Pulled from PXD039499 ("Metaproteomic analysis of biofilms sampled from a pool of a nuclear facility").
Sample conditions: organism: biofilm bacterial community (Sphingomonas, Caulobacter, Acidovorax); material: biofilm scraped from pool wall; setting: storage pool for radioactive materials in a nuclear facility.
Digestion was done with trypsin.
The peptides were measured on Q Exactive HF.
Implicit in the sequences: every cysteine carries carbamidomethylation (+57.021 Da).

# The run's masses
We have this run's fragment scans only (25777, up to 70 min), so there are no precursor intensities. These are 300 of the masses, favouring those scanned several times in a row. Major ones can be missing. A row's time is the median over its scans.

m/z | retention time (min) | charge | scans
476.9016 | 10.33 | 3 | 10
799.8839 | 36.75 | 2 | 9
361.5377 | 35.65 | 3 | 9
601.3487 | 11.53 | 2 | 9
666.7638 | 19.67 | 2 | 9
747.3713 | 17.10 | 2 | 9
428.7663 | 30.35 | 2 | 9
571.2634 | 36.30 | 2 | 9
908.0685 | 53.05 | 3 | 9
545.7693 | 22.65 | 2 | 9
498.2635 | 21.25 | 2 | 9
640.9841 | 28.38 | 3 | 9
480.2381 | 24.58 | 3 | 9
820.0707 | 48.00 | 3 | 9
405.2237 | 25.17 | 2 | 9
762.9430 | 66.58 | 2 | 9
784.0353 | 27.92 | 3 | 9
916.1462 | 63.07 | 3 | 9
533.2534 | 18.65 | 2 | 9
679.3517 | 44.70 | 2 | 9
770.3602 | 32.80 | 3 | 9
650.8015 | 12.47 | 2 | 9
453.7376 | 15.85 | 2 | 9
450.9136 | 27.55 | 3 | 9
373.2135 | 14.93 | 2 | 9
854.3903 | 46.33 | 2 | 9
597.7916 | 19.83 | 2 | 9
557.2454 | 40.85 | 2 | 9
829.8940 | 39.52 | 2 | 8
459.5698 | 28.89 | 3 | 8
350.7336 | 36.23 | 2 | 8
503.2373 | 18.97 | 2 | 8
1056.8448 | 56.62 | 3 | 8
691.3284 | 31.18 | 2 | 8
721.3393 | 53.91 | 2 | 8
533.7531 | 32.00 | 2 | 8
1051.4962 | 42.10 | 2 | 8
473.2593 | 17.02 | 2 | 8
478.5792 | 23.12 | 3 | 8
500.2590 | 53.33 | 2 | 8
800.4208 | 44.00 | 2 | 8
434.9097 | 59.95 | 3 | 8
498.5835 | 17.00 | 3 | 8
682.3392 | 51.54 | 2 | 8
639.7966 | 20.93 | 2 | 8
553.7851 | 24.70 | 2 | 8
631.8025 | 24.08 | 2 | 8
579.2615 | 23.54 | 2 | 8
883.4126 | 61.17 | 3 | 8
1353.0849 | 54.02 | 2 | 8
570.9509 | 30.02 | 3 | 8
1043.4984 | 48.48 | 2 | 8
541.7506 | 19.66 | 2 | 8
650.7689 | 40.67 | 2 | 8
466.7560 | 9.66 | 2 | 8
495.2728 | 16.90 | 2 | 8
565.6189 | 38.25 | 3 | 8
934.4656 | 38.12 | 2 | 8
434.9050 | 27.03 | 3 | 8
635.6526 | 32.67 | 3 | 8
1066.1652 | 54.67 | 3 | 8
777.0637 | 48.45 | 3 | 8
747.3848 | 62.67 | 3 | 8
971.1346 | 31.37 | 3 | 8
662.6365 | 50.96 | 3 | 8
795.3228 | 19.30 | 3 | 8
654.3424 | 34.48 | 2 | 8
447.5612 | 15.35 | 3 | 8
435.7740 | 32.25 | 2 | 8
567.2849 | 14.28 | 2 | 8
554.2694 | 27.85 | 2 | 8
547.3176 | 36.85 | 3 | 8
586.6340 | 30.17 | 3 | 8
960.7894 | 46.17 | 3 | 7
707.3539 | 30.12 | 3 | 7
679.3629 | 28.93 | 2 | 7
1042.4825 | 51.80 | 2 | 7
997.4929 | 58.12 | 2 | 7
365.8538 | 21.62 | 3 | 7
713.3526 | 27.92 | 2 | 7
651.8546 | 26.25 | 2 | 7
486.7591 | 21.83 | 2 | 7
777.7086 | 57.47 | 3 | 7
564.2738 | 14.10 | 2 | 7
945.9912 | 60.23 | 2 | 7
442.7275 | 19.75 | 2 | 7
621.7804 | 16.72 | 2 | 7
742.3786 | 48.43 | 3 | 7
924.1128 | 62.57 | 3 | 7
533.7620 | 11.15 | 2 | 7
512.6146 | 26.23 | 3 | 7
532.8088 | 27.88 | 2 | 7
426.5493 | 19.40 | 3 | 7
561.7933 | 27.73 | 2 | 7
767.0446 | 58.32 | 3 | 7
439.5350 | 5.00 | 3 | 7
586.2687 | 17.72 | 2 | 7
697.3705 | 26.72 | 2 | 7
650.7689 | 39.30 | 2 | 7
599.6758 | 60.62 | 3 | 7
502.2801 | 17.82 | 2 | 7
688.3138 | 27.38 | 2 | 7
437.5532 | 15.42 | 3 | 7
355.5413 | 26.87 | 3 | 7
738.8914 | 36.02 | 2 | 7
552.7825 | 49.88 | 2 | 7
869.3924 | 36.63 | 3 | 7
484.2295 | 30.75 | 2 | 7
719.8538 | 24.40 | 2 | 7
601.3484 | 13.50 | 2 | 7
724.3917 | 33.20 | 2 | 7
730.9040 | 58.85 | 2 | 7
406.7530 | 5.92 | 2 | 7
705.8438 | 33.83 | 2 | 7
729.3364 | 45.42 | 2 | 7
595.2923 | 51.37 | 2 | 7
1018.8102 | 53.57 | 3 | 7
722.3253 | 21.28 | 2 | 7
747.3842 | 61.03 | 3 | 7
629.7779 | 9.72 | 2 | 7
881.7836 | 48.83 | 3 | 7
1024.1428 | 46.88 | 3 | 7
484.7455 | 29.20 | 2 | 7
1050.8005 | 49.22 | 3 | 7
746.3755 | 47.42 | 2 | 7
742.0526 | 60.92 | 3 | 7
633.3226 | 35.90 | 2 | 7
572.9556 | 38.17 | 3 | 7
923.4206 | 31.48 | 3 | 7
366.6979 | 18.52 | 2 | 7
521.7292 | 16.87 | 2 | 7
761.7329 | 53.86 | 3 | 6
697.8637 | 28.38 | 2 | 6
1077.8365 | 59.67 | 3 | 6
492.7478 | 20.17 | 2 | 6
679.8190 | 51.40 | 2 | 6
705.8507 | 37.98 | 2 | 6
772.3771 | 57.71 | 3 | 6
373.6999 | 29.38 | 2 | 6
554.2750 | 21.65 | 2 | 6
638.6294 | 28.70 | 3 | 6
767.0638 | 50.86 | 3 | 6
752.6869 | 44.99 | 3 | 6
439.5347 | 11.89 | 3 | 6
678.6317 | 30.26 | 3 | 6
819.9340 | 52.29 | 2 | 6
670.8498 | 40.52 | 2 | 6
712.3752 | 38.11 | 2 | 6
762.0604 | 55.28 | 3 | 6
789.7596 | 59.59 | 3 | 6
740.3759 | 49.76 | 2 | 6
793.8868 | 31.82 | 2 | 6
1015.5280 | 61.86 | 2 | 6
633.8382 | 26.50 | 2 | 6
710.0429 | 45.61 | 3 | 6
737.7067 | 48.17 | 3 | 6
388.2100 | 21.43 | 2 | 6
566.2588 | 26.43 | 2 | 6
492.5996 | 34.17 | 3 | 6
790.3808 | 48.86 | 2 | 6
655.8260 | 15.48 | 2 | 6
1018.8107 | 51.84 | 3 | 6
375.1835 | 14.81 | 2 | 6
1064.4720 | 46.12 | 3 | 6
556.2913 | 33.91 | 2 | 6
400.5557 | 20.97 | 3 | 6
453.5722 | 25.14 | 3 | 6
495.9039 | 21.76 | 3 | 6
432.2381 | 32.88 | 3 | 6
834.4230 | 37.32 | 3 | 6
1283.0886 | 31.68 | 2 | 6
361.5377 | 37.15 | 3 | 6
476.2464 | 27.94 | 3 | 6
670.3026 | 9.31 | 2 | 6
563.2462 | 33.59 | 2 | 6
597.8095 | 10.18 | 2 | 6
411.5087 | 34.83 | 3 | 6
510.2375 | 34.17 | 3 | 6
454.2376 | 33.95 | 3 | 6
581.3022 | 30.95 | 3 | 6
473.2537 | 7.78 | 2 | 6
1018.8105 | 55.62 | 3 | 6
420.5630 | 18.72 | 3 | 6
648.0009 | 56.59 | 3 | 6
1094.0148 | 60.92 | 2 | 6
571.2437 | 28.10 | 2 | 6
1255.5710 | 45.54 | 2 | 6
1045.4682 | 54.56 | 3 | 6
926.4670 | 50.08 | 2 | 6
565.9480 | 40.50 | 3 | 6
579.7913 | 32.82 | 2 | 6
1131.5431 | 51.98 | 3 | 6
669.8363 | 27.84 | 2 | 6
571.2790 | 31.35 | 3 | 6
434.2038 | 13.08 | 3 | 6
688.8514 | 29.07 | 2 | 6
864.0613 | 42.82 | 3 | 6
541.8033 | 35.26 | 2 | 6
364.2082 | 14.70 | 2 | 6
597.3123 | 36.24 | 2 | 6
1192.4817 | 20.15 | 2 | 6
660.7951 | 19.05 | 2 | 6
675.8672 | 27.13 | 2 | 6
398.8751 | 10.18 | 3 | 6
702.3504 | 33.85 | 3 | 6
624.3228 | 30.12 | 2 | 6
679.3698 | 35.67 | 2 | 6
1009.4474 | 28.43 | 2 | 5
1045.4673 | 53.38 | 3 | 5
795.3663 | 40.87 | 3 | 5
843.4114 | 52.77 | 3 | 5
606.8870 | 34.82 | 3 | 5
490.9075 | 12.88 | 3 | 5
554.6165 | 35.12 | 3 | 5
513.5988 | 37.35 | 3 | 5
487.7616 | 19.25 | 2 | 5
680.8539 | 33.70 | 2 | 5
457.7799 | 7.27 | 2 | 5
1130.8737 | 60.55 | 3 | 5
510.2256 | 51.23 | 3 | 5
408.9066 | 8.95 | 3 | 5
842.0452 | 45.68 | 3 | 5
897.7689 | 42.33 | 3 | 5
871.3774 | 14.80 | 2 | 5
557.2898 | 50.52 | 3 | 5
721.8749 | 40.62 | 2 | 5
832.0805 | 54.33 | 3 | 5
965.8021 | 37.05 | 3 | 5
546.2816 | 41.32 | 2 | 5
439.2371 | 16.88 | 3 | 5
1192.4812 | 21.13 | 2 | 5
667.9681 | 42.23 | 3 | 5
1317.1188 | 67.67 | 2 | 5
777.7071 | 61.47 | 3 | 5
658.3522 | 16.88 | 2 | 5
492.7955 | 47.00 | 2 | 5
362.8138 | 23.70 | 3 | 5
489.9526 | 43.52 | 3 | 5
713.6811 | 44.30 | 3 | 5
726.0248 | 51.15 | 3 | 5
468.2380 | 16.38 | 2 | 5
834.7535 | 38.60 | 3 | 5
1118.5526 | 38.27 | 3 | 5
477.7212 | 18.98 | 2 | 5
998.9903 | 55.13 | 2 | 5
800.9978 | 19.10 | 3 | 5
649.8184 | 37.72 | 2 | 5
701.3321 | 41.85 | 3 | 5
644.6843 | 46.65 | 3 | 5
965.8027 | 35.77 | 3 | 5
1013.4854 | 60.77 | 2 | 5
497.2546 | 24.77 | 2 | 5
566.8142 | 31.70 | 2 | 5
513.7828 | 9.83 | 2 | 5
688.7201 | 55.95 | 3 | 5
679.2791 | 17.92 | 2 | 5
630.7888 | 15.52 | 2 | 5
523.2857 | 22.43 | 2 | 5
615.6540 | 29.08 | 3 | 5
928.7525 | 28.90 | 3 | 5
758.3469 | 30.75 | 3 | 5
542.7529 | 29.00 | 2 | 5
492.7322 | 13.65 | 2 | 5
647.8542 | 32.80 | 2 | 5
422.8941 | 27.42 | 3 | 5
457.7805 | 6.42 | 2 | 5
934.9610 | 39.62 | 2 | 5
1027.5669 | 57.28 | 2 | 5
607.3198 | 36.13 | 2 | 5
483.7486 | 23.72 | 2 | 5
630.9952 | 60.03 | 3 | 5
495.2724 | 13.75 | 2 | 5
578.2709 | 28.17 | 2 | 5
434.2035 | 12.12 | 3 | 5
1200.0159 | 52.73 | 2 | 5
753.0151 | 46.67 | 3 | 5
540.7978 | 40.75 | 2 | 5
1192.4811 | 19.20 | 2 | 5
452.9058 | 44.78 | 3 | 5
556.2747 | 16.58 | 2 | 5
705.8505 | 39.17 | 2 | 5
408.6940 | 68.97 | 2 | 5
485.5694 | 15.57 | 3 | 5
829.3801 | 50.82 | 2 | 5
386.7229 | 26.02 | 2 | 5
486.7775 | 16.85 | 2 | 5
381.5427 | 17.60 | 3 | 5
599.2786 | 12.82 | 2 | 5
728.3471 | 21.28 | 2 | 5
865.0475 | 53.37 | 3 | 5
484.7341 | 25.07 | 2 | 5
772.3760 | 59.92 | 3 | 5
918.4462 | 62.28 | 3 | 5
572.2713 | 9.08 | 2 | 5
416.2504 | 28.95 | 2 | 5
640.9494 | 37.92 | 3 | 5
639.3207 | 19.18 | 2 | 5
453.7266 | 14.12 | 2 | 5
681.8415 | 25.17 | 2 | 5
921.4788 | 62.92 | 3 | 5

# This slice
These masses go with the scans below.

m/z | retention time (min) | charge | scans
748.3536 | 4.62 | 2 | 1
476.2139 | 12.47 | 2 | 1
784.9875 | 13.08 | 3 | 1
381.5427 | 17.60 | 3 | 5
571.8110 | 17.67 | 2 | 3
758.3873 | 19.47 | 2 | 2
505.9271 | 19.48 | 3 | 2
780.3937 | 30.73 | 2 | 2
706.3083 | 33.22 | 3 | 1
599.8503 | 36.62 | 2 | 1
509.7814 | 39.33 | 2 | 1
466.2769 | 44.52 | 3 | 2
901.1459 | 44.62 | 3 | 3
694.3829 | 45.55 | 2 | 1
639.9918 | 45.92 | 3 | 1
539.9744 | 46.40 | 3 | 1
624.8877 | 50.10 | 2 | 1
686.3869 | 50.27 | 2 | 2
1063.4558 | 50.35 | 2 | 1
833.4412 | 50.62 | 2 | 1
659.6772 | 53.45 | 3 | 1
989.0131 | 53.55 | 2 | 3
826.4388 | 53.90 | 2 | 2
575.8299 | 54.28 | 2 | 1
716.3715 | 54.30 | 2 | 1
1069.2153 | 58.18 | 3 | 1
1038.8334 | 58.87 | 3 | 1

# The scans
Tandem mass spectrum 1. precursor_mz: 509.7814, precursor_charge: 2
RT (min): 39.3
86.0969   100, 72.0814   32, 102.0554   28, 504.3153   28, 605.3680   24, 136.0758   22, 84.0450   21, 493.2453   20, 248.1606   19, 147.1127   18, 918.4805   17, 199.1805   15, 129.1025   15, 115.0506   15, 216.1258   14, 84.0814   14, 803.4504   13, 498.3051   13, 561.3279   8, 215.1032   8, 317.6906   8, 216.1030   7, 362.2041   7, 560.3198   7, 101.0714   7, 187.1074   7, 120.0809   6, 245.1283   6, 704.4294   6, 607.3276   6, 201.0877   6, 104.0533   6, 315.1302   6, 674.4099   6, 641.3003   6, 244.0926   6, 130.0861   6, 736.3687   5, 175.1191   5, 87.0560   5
Annotation:
147.1127: y_1
504.3153: y_4
605.3680: y_5
704.4294: y_6
115.0506: b_2
244.0926: b_3
315.1302: b_4
129.1025: y_1-H2O
130.0861: y_1-NH3
87.0560: a_2
201.0877: EA internal
245.1283: PF internal
72.0814: immonium V
84.0450: immonium E-H2O
84.0814: immonium K-NH3
86.0969: immonium L/I
102.0554: immonium E
120.0809: immonium F
What it could be:
1. GGEAVTPFLK - very high

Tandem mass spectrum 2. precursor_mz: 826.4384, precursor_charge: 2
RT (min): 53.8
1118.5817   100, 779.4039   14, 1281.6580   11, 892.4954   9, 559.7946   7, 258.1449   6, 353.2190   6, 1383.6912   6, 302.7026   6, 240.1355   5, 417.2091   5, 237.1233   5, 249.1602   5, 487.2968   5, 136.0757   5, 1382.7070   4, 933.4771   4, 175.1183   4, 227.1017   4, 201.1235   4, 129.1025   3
Annotation:
175.1183: y_1
487.2968: y_4
779.4039: y_6
892.4954: y_7
1118.5817: y_9
559.7946: y_9^2+
1281.6580: y_10
1382.7070: y_11
353.2190: b_4-H2O
201.1235: VT internal
227.1017: PE internal
240.1355: GVT-H2O internal
258.1449: GVT internal
136.0757: immonium Y
What it could be:
1. LGVTYPEIYEIQAR - very high

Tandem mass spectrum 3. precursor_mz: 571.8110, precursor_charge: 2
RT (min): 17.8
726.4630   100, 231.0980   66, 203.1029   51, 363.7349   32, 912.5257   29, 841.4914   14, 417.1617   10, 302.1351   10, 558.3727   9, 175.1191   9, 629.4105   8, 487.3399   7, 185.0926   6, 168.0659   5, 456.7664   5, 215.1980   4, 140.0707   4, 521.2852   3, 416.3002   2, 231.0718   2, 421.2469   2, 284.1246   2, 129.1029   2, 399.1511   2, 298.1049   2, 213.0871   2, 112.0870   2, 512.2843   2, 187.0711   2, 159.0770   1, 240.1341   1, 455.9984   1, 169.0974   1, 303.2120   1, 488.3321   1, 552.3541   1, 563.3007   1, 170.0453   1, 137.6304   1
Annotation:
175.1191: y_1
303.2120: y_2
416.3002: y_3
487.3399: y_4
558.3727: y_5
629.4105: y_6
726.4630: y_7
363.7349: y_7^2+
841.4914: y_8
421.2469: y_8^2+
912.5257: y_9
456.7664: y_9^2+
521.2852: y_10^2+
231.0980: b_2
302.1351: b_3
417.1617: b_4
512.2843: y_10-H2O^2+
213.0871: b_2-H2O
284.1246: b_3-H2O
399.1511: b_4-H2O
203.1029: a_2
563.3007: precursor-NH3^2+
159.0770: AD-CO internal
169.0974: PA internal
187.0711: AD internal
240.1341: PAA internal
552.3541: PAAAIK internal
112.0870: immonium R-NH3
What it could be:
1. TEADPAAAIKR - very high

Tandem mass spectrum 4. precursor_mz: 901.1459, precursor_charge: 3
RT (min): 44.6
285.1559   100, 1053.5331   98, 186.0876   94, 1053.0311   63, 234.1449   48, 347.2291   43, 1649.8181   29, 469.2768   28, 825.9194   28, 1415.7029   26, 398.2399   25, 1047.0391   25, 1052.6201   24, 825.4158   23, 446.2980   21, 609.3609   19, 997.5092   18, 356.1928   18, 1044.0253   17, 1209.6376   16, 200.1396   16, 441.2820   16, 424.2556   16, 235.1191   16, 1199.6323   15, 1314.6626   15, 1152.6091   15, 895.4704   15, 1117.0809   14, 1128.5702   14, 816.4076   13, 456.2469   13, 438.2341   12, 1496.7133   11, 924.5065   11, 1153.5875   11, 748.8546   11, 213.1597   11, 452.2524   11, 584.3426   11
Annotation:
234.1449: y_2
347.2291: y_3
446.2980: y_4
609.3609: y_5
924.5065: y_8
1199.6323: y_10
1314.6626: y_11
1415.7029: y_12
1649.8181: y_14
825.4158: y_14^2+
1053.0311: y_19^2+
1117.0809: y_20^2+
1152.6091: y_21^2+
186.0876: b_2
285.1559: b_3
398.2399: b_4
469.2768: b_5
1052.6201: b_11
997.5092: b_19^2+
1047.0391: b_20^2+
1128.5702: b_21^2+
816.4076: y_14-H2O^2+
1044.0253: y_19-H2O^2+
452.2524: b_5-NH3
441.2820: a_5
895.4704: precursor-NH3^3+
200.1396: AK internal
213.1597: VL internal
235.1191: PH internal
456.2469: PGSIT internal
825.9194: y_14^2+ isotope
1053.5331: y_19^2+ isotope
What it could be:
1. GQVLAKPGSITPHTDFQSEVYVLSK - very high

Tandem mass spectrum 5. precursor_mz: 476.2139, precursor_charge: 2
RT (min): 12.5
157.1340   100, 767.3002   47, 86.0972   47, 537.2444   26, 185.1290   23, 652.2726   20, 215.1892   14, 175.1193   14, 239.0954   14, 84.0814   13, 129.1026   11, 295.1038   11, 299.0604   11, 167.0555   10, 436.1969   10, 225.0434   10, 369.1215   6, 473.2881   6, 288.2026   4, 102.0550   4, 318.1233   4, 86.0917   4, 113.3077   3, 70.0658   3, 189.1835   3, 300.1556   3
Annotation:
175.1193: y_1
436.1969: y_3
537.2444: y_4
652.2726: y_5
767.3002: y_6
185.1290: b_2
300.1556: b_3
318.1233: y_2-NH3
157.1340: a_2
86.0972: immonium L/I
What it could be:
1. ALDDTTCR - very high

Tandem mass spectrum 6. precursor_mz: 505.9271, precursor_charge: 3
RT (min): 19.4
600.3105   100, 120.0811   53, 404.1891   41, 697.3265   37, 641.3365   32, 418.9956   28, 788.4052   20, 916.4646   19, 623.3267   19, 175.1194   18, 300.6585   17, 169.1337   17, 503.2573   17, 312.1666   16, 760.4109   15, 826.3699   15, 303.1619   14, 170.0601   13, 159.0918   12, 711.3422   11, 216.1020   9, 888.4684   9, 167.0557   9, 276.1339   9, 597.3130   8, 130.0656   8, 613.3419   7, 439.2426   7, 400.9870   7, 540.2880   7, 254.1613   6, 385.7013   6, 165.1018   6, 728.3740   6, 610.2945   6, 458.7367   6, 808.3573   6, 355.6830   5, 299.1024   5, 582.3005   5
Annotation:
175.1194: y_1
404.1891: y_4
503.2573: y_5
600.3105: y_6
300.6585: y_6^2+
728.3740: y_7
254.1613: b_2
439.2426: b_4
540.2880: b_5
641.3365: b_6
788.4052: b_7
916.4646: b_8
458.7367: b_8^2+
582.3005: y_6-H2O
711.3422: y_7-NH3
355.6830: y_7-H2O^2+
623.3267: b_6-H2O
312.1666: b_6-H2O^2+
385.7013: b_7-H2O^2+
613.3419: a_6
760.4109: a_7
888.4684: a_8
276.1339: FQ internal
120.0811: immonium F
What it could be:
1. RPGQTTFQPVGGDR - very high

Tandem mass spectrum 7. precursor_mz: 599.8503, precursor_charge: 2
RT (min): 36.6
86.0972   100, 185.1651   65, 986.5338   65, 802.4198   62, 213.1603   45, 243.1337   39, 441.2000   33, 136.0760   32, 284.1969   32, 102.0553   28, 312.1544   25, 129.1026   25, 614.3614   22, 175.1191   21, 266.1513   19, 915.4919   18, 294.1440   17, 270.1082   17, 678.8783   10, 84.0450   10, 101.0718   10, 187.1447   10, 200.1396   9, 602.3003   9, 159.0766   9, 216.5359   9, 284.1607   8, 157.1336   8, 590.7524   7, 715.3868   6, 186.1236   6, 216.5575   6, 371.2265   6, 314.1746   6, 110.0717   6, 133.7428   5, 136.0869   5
Annotation:
175.1191: y_1
602.3003: y_5
715.3868: y_6
802.4198: y_7
915.4919: y_8
986.5338: y_9
213.1603: b_2
284.1969: b_3
185.1651: a_2
84.0450: immonium Q-NH3
86.0972: immonium L/I
101.0718: immonium Q
What it could be:
1. VIALSIQNANR - high

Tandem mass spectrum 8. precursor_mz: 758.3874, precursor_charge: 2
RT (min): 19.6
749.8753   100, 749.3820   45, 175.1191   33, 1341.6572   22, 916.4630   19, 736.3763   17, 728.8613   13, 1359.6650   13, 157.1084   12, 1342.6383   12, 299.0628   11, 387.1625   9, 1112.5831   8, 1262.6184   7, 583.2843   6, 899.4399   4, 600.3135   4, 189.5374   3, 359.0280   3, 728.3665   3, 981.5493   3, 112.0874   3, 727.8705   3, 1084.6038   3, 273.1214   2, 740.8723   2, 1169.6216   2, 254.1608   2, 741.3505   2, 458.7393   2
Same neutral mass as scan 6, in a different charge state and at about the same time. The peaks in common include scan 6's b_2, b_8, b_8^2+, y_1, y_6 and y_7.
Annotation:
175.1191: y_1
600.3135: y_6
728.3665: y_7
1262.6184: y_12
1359.6650: y_13
254.1608: b_2
916.4630: b_8
458.7393: b_8^2+
1112.5831: b_10
1169.6216: b_11
1341.6572: b_13
157.1084: y_1-H2O
273.1214: y_2-NH3
387.1625: y_4-NH3
583.2843: y_6-NH3
1342.6383: y_13-NH3
899.4399: b_8-NH3
749.3820: precursor-H2O^2+
749.8753: precursor-NH3^2+
112.0874: immonium R-NH3
What it could be:
1. RPGQTTFQPVGGDR - very high

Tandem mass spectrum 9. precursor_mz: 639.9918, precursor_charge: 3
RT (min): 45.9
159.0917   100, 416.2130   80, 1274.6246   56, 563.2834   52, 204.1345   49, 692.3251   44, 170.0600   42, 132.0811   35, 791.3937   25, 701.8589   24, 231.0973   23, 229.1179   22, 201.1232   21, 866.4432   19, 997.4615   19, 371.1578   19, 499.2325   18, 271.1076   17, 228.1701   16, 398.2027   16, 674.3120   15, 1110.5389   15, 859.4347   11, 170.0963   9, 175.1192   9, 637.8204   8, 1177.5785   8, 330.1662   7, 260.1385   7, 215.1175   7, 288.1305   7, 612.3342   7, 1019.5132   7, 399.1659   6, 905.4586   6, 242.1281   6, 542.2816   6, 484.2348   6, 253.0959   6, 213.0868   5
Annotation:
204.1345: y_2
416.2130: y_4
563.2834: y_5
692.3251: y_6
791.3937: y_7
1019.5132: y_9
1177.5785: y_11
1274.6246: y_12
637.8204: y_12^2+
701.8589: y_13^2+
866.4432: y_16^2+
288.1305: b_2
398.2027: y_4-H2O
674.3120: y_6-H2O
399.1659: b_3-H2O
997.4615: b_9-NH3
499.2325: b_9-NH3^2+
1110.5389: b_10-NH3
260.1385: a_2
201.1232: EV-CO internal
213.0868: PD internal
228.1701: VK internal
229.1179: EV internal
231.0973: TE internal
330.1662: TEV internal
371.1578: PGTD internal
159.0917: immonium W
What it could be:
1. WTEVKPGTDLVEFPDGK - very high

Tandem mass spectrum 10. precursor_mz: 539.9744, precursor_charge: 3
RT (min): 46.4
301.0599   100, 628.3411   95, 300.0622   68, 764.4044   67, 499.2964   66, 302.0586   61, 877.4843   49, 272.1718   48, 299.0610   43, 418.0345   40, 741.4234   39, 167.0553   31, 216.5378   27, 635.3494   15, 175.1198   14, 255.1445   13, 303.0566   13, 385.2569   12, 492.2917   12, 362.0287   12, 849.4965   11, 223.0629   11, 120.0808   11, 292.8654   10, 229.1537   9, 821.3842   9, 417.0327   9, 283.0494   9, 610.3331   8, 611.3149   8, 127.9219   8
Annotation:
175.1198: y_1
272.1718: y_2
385.2569: y_3
499.2964: y_4
628.3411: y_5
741.4234: y_6
492.2917: b_5
764.4044: b_9
877.4843: b_10
255.1445: y_2-NH3
610.3331: y_5-H2O
611.3149: y_5-NH3
849.4965: a_10
What it could be:
1. GLAHITGGGLLENIPR - very high

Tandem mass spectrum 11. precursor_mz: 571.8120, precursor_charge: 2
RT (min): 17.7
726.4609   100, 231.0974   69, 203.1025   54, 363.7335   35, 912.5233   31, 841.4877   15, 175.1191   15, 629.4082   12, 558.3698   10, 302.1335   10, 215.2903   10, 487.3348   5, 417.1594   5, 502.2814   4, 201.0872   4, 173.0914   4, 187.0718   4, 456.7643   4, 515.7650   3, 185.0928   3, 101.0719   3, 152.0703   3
Same precursor as scan 3 and at about the same time. Recurring here: scan 3's y_4, y_5, y_6, y_7, y_7^2+, y_8, y_9 and y_9^2+.
Annotation:
175.1191: y_1
487.3348: y_4
558.3698: y_5
629.4082: y_6
726.4609: y_7
363.7335: y_7^2+
841.4877: y_8
912.5233: y_9
456.7643: y_9^2+
231.0974: b_2
302.1335: b_3
417.1594: b_4
203.1025: a_2
173.0914: EA-CO internal
187.0718: AD internal
201.0872: EA internal
What it could be:
1. TEADPAAAIKR - very high

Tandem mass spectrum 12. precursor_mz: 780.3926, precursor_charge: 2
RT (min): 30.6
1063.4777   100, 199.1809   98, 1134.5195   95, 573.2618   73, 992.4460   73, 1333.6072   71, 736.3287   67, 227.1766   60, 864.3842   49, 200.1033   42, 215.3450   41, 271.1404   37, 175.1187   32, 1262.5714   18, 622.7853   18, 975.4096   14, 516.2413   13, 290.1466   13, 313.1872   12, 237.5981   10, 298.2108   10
Annotation:
175.1187: y_1
290.1466: y_2
516.2413: y_4
573.2618: y_5
736.3287: y_6
864.3842: y_7
992.4460: y_8
1063.4777: y_9
1134.5195: y_10
1262.5714: y_11
1333.6072: y_12
227.1766: b_2
298.2108: b_3
975.4096: y_8-NH3
622.7853: y_11-H2O^2+
199.1809: a_2
200.1033: AQ internal
271.1404: AQA internal
313.1872: IAQ internal
What it could be:
1. LIAQAAQQYGPEDR - very high

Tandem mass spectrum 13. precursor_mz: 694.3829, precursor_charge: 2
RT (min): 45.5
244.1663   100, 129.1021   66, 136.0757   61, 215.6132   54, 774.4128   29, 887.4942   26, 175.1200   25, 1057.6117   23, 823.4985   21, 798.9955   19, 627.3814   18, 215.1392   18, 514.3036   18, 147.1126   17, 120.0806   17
Annotation:
147.1126: y_1
244.1663: y_2
514.3036: y_6
627.3814: y_7
774.4128: y_8
887.4942: y_9
1057.6117: y_11
129.1021: y_1-H2O
823.4985: y_9-CH4SO
What it could be:
1. AGTTGLLM[Oxidation]IGGGVPK - very high

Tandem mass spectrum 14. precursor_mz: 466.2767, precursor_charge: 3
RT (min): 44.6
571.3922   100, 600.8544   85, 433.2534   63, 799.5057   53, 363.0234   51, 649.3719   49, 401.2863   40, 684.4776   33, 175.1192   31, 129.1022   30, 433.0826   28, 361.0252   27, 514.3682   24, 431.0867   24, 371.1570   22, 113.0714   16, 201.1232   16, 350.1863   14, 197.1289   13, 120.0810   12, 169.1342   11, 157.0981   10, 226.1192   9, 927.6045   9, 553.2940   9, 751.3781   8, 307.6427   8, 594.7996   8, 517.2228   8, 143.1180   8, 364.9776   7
Annotation:
175.1192: y_1
401.2863: y_3
514.3682: y_4
571.3922: y_5
684.4776: y_6
799.5057: y_7
927.6045: y_8
600.8544: y_11^2+
649.3719: y_12^2+
433.2534: y_12^3+
197.1289: b_2
169.1342: a_2
371.1570: PSAD internal
What it could be:
1. VPSADKDIGLLLR - very high

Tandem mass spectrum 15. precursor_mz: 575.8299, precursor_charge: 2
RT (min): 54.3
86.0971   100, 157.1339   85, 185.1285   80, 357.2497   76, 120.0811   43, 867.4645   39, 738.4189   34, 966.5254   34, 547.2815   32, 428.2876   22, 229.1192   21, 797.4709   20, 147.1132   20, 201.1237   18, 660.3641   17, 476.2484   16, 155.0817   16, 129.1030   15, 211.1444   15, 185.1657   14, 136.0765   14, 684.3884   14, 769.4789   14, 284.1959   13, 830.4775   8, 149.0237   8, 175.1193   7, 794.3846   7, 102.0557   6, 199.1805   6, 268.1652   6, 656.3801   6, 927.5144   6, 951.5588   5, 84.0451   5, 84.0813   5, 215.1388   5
Annotation:
147.1132: y_1
357.2497: y_3
428.2876: y_4
738.4189: y_6
867.4645: y_7
966.5254: y_8
185.1285: b_2
284.1959: b_3
129.1030: y_1-H2O
157.1339: a_2
201.1237: VE-CO internal
211.1444: PL internal
229.1192: VE internal
84.0451: immonium E-H2O
84.0813: immonium K-NH3
86.0971: immonium L/I
102.0557: immonium E
120.0811: immonium F
136.0765: immonium Y
What it could be:
1. ALVEYFAPLK - very high

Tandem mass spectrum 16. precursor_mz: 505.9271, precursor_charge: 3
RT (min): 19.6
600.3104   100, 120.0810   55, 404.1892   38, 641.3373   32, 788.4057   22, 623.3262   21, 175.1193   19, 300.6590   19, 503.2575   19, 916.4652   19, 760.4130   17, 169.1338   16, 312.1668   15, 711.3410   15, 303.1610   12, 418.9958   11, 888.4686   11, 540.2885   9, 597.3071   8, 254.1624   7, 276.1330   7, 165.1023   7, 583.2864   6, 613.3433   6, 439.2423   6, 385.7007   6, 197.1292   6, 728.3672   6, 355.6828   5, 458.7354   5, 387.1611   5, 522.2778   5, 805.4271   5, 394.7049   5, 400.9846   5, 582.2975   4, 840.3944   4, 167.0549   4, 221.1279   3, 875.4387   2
Same precursor as scan 6 and at about the same time. Shared peaks include that scan's b_8, b_8^2+, y_1, y_4, y_5, y_6, y_6^2+ and y_7.
Annotation:
175.1193: y_1
404.1892: y_4
503.2575: y_5
600.3104: y_6
300.6590: y_6^2+
728.3672: y_7
875.4387: y_8
254.1624: b_2
439.2423: b_4
540.2885: b_5
641.3373: b_6
788.4057: b_7
394.7049: b_7^2+
916.4652: b_8
458.7354: b_8^2+
387.1611: y_4-NH3
582.2975: y_6-H2O
583.2864: y_6-NH3
711.3410: y_7-NH3
355.6828: y_7-H2O^2+
522.2778: b_5-H2O
623.3262: b_6-H2O
312.1668: b_6-H2O^2+
385.7007: b_7-H2O^2+
613.3433: a_6
760.4130: a_7
888.4686: a_8
169.1338: PV-CO internal
197.1292: PV internal
276.1330: FQ internal
120.0810: immonium F
What it could be:
1. RPGQTTFQPVGGDR - very high

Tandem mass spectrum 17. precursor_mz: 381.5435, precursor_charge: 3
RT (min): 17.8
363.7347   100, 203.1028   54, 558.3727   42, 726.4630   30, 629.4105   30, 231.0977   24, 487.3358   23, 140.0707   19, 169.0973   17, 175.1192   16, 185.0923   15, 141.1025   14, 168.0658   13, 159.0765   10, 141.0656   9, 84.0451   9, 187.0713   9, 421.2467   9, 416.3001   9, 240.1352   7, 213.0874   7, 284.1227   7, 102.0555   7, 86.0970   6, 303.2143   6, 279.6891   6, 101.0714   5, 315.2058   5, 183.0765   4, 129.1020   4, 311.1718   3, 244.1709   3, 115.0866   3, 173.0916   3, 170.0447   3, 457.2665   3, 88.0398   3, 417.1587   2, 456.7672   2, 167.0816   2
The same neutral mass as scan 11, at another charge and at about the same time. Shared peaks include that scan's b_4, y_1, y_4, y_5, y_6, y_7, y_7^2+ and y_9^2+.
Annotation:
175.1192: y_1
303.2143: y_2
416.3001: y_3
487.3358: y_4
244.1709: y_4^2+
558.3727: y_5
279.6891: y_5^2+
629.4105: y_6
315.2058: y_6^2+
726.4630: y_7
363.7347: y_7^2+
421.2467: y_8^2+
456.7672: y_9^2+
231.0977: b_2
417.1587: b_4
213.0874: b_2-H2O
284.1227: b_3-H2O
203.1028: a_2
141.1025: PA-CO internal
159.0765: AD-CO internal
169.0973: PA internal
187.0713: AD internal
240.1352: PAA internal
311.1718: PAAA internal
84.0451: immonium E-H2O
86.0970: immonium L/I
88.0398: immonium D
102.0555: immonium E
What it could be:
1. TEADPAAAIKR - very high

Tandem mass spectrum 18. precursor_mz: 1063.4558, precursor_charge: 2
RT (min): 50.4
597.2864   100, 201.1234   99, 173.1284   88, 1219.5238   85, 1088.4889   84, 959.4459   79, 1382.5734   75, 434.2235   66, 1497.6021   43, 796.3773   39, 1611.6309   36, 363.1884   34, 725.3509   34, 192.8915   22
Annotation:
363.1884: y_3
434.2235: y_4
597.2864: y_5
725.3509: y_6
796.3773: y_7
959.4459: y_8
1088.4889: y_9
1219.5238: y_10
1382.5734: y_11
1497.6021: y_12
201.1234: b_2
173.1284: a_2
What it could be:
1. SLADQNDYMEYAQYATDK - very high

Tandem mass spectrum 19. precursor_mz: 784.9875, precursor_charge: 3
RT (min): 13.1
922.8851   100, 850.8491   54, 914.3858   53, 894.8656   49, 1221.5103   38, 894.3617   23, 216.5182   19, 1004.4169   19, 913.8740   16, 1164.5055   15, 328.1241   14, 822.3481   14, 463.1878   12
Annotation: none made
What it could be: no reliable match

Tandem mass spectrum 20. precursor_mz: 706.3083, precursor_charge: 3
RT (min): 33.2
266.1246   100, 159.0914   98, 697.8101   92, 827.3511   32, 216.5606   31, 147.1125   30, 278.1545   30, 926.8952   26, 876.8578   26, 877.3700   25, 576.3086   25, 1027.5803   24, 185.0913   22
Annotation:
147.1125: y_1
278.1545: y_2
697.8101: y_11^2+
876.8578: y_14^2+
266.1246: b_3
827.3511: b_15^2+
159.0914: immonium W
What it could be:
1. GAHVNEDFPDRDDANWMK - high

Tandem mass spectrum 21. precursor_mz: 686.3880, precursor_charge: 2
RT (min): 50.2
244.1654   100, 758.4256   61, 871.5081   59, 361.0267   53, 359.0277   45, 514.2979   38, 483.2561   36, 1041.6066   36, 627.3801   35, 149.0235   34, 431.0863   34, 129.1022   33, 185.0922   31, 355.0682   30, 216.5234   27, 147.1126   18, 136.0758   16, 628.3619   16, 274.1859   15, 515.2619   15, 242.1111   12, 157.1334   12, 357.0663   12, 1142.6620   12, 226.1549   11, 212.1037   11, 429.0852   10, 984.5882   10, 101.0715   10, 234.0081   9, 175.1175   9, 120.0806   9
Against scan 13, this peptide measures about 15.99 Da lighter. Shared peaks include scan 13's y_1, y_2, y_6 and y_7. Shifted by that mass: scan 13's y_8 to 758.4256, y_9 to 871.5081, y_11 to 1041.6066.
Annotation:
147.1126: y_1
244.1654: y_2
514.2979: y_6
627.3801: y_7
758.4256: y_8
871.5081: y_9
984.5882: y_10
1041.6066: y_11
1142.6620: y_12
129.1022: y_1-H2O
226.1549: y_2-H2O
212.1037: b_3-H2O
483.2561: b_6-H2O
101.0715: a_2
What it could be:
1. AGTTGLLMIGGGVPK - very high

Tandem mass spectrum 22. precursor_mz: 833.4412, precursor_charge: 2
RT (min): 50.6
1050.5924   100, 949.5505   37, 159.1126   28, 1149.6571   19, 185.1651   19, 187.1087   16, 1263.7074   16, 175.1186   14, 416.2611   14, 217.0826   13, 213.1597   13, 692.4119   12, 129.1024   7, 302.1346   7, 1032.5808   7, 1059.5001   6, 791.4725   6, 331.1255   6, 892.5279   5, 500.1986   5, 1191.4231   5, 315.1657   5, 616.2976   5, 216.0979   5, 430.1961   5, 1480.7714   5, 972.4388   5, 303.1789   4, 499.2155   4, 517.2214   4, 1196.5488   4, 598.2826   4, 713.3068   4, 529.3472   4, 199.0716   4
Annotation:
175.1186: y_1
303.1789: y_2
416.2611: y_3
529.3472: y_4
692.4119: y_5
791.4725: y_6
892.5279: y_7
949.5505: y_8
1050.5924: y_9
1149.6571: y_10
1263.7074: y_11
187.1087: b_2
302.1346: b_3
517.2214: b_5
616.2976: b_6
1032.5808: y_9-H2O
499.2155: b_5-H2O
500.1986: b_5-NH3
598.2826: b_6-H2O
159.1126: a_2
199.0716: DT-H2O internal
216.0979: TN internal
217.0826: DT internal
315.1657: TNV internal
331.1255: DTN internal
430.1961: VDTN internal
What it could be:
1. SVDTNVTGTVYLLQR - very high

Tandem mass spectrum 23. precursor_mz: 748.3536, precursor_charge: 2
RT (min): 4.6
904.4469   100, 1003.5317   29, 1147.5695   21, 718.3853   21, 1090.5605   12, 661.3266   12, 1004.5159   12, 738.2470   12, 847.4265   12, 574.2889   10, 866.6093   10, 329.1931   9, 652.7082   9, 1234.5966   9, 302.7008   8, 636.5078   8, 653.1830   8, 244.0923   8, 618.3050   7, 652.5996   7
Annotation:
329.1931: y_3
718.3853: y_7
847.4265: y_8
904.4469: y_9
1147.5695: y_12
574.2889: y_12^2+
1234.5966: y_13
661.3266: y_14^2+
244.0923: b_3-H2O
What it could be:
1. SSSSGSVGESSSKGPR - very high

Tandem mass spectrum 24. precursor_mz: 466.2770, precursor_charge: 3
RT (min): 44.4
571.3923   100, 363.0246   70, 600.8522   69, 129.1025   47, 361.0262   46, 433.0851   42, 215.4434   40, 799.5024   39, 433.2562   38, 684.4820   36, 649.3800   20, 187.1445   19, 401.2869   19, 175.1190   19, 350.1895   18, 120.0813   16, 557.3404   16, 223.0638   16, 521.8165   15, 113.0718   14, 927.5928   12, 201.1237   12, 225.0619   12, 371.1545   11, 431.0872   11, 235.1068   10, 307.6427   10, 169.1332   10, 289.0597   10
Same precursor as scan 14 and at about the same time. Recurring here: that scan's y_3, y_5, y_6, y_7, y_8, y_11^2+, y_12^2+ and y_12^3+.
Annotation:
175.1190: y_1
401.2869: y_3
571.3923: y_5
684.4820: y_6
799.5024: y_7
927.5928: y_8
521.8165: y_9^2+
557.3404: y_10^2+
600.8522: y_11^2+
649.3800: y_12^2+
433.2562: y_12^3+
169.1332: a_2
371.1545: PSAD internal
What it could be:
1. VPSADKDIGLLLR - very high

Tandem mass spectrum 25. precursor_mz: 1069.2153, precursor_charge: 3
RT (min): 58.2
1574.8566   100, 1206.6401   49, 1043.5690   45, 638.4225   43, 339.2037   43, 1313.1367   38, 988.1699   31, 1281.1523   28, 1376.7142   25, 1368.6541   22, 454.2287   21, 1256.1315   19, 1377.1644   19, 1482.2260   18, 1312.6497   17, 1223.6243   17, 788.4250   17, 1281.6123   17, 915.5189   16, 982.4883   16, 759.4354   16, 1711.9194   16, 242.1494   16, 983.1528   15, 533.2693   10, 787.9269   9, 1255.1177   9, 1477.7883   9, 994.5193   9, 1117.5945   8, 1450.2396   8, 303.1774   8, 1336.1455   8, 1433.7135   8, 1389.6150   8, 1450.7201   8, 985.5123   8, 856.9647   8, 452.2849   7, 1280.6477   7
Annotation:
303.1774: y_3
533.2693: y_5
759.4354: y_7
915.5189: y_9
1043.5690: y_11
1206.6401: y_12
1477.7883: y_15
1574.8566: y_16
787.9269: y_16^2+
1711.9194: y_17
994.5193: y_19^2+
1117.5945: y_21^2+
1313.1367: y_24^2+
1377.1644: y_25^2+
1433.7135: y_26^2+
1482.2260: y_27^2+
242.1494: b_3
339.2037: b_4
452.2849: b_5
985.5123: y_19-H2O^2+
1368.6541: y_25-NH3^2+
1450.2396: y_27-CH4SO^2+
454.2287: PLQD internal
788.4250: y_16^2+ isotope
What it could be:
1. AGLPLQDM[Oxidation]EFVQ[Deamidated]FHPTGIYGAGVLITEGAR isolated at M+1 - moderate
2. AGLPLQDM[Oxidation]EFVQFHPTGIYGAGVLITEGAR isolated at M+2 - very low
3. AGLPLQ[Deamidated]DM[Oxidation]EFVQFHPTGIYGAGVLITEGAR isolated at M+1 - very low
A deamidated peptide is hard to tell from a heavier isotope of the unmodified one.

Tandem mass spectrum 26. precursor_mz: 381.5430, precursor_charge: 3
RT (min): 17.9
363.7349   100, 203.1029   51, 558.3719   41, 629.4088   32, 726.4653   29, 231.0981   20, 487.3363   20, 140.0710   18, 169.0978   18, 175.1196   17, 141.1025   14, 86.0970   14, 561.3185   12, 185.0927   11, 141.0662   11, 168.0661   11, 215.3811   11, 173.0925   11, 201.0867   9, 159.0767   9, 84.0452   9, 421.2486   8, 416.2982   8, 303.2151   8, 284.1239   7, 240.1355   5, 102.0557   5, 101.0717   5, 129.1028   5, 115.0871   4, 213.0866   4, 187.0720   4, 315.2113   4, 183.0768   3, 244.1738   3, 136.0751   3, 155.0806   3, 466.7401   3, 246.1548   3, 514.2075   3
Same neutral mass as scan 3, in a different charge state and at about the same time. The peaks in common include that scan's y_2, y_3, y_4, y_5, y_6, y_7, y_7^2+ and y_8^2+.
Annotation:
175.1196: y_1
303.2151: y_2
416.2982: y_3
487.3363: y_4
244.1738: y_4^2+
558.3719: y_5
629.4088: y_6
315.2113: y_6^2+
726.4653: y_7
363.7349: y_7^2+
421.2486: y_8^2+
231.0981: b_2
213.0866: b_2-H2O
284.1239: b_3-H2O
203.1029: a_2
141.1025: PA-CO internal
159.0767: AD-CO internal
169.0978: PA internal
173.0925: EA-CO internal
183.0768: EA-H2O internal
187.0720: AD internal
201.0867: EA internal
240.1355: PAA internal
84.0452: immonium E-H2O
86.0970: immonium L/I
102.0557: immonium E
What it could be:
1. TEADPAAAIKR - very high

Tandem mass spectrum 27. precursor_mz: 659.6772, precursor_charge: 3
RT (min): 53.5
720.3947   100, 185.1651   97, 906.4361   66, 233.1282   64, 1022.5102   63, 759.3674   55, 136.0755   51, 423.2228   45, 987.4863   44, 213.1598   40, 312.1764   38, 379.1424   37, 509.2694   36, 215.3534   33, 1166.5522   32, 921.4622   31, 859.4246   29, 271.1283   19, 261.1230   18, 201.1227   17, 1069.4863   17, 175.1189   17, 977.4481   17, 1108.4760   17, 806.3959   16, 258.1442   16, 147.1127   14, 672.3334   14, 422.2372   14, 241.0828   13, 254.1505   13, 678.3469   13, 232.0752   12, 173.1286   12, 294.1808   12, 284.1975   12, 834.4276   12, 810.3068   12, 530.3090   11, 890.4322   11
Annotation:
147.1127: y_1
423.2228: y_3
312.1764: y_5^2+
720.3947: y_6
834.4276: y_7
921.4622: y_8
1022.5102: y_9
213.1598: b_2
284.1975: b_3
258.1442: y_2-H2O
185.1651: a_2
What it could be:
1. LVAEDGLTGVTSNPSIFEK - very high

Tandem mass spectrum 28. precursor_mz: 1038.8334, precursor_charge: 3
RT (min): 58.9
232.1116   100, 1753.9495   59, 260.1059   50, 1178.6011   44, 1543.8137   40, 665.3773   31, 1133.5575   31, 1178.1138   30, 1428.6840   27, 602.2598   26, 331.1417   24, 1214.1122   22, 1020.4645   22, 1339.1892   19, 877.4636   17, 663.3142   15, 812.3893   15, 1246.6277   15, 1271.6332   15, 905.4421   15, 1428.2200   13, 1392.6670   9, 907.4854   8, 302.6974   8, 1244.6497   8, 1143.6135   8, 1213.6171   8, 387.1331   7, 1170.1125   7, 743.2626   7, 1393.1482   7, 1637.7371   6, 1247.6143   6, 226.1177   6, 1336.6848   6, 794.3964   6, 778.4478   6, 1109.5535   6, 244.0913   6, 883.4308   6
Annotation:
663.3142: y_5
905.4421: y_7
1020.4645: y_8
1133.5575: y_9
1246.6277: y_10
1543.8137: y_13
1753.9495: y_15
877.4636: y_15^2+
1178.1138: y_20^2+
1213.6171: y_21^2+
1392.6670: y_24^2+
1428.2200: y_25^2+
260.1059: b_2
331.1417: b_3
743.2626: b_7-NH3
232.1116: a_2
244.0913: NE internal
387.1331: PEC internal
602.2598: PECSK internal
What it could be:
1. CVANEDAPECSKPLPSIILDEICQVEK - high

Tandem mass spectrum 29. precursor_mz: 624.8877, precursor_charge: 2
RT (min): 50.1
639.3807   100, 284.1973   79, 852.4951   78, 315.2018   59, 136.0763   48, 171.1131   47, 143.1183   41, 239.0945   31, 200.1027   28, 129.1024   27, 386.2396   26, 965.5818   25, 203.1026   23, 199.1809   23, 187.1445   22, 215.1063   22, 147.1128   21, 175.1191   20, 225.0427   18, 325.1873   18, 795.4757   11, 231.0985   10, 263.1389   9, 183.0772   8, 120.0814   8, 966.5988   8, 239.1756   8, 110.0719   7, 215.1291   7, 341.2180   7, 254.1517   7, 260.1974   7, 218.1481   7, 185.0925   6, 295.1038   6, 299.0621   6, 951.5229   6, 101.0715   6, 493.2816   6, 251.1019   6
Annotation:
147.1128: y_1
218.1481: y_2
315.2018: y_3
386.2396: y_4
639.3807: y_7
795.4757: y_9
852.4951: y_10
965.5818: y_11
171.1131: b_2
284.1973: b_3
129.1024: y_1-H2O
143.1183: a_2
254.1517: GVP internal
325.1873: PGVA internal
341.2180: LLGG internal
What it could be:
1. GILLGGVPGVAPAK - very high

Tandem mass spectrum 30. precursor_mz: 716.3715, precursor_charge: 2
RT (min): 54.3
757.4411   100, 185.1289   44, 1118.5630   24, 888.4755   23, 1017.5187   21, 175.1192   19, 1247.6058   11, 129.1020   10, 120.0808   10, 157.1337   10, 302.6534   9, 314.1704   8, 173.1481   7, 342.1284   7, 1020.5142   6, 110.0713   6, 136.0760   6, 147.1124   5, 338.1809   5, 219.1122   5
Annotation:
175.1192: y_1
757.4411: y_7
888.4755: y_8
1017.5187: y_9
1118.5630: y_10
1247.6058: y_11
185.1289: b_2
314.1704: b_3
157.1337: a_2
What it could be:
1. IAETEMPGLMALR - very high

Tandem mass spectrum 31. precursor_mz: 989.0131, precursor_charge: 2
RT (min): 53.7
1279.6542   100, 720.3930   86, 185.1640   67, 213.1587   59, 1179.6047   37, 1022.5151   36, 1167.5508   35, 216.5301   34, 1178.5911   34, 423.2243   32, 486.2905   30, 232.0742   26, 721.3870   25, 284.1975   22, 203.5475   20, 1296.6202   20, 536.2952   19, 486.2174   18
The same neutral mass as scan 27, at another charge and at about the same time. Recurring here: that scan's b_2, b_3, y_3, y_6 and y_9.
Annotation:
423.2243: y_3
720.3930: y_6
1022.5151: y_9
1279.6542: y_12
213.1587: b_2
284.1975: b_3
185.1640: a_2
What it could be:
1. LVAEDGLTGVTSNPSIFEK - high

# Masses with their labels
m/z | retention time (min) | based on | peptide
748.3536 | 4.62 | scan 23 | SSSSGSVGESSSKGPR
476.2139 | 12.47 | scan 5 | ALDDTTCR
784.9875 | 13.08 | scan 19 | unassigned
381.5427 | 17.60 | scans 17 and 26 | TEADPAAAIKR
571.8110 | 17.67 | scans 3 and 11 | TEADPAAAIKR
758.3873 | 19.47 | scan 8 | RPGQTTFQPVGGDR
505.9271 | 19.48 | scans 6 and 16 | RPGQTTFQPVGGDR
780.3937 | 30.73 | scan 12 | LIAQAAQQYGPEDR
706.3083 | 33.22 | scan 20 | GAHVNEDFPDRDDANWMK
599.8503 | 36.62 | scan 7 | VIALSIQNANR
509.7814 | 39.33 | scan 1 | GGEAVTPFLK
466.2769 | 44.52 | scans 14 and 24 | VPSADKDIGLLLR
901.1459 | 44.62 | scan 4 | GQVLAKPGSITPHTDFQSEVYVLSK
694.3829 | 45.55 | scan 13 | AGTTGLLM[Oxidation]IGGGVPK
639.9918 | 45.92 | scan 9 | WTEVKPGTDLVEFPDGK
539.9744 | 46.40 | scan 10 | GLAHITGGGLLENIPR
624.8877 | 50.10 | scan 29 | GILLGGVPGVAPAK
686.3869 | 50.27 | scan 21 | AGTTGLLMIGGGVPK
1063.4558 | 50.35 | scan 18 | SLADQNDYMEYAQYATDK
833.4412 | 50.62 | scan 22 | SVDTNVTGTVYLLQR
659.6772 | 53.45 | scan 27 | LVAEDGLTGVTSNPSIFEK
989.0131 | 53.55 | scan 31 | LVAEDGLTGVTSNPSIFEK
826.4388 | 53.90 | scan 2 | LGVTYPEIYEIQAR
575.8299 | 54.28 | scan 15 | ALVEYFAPLK
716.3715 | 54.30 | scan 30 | IAETEMPGLMALR
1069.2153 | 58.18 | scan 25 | AGLPLQDM[Oxidation]EFVQ[Deamidated]FHPTGIYGAGVLITEGAR isolated at M+1 (uncertain)
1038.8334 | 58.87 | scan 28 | CVANEDAPECSKPLPSIILDEICQVEK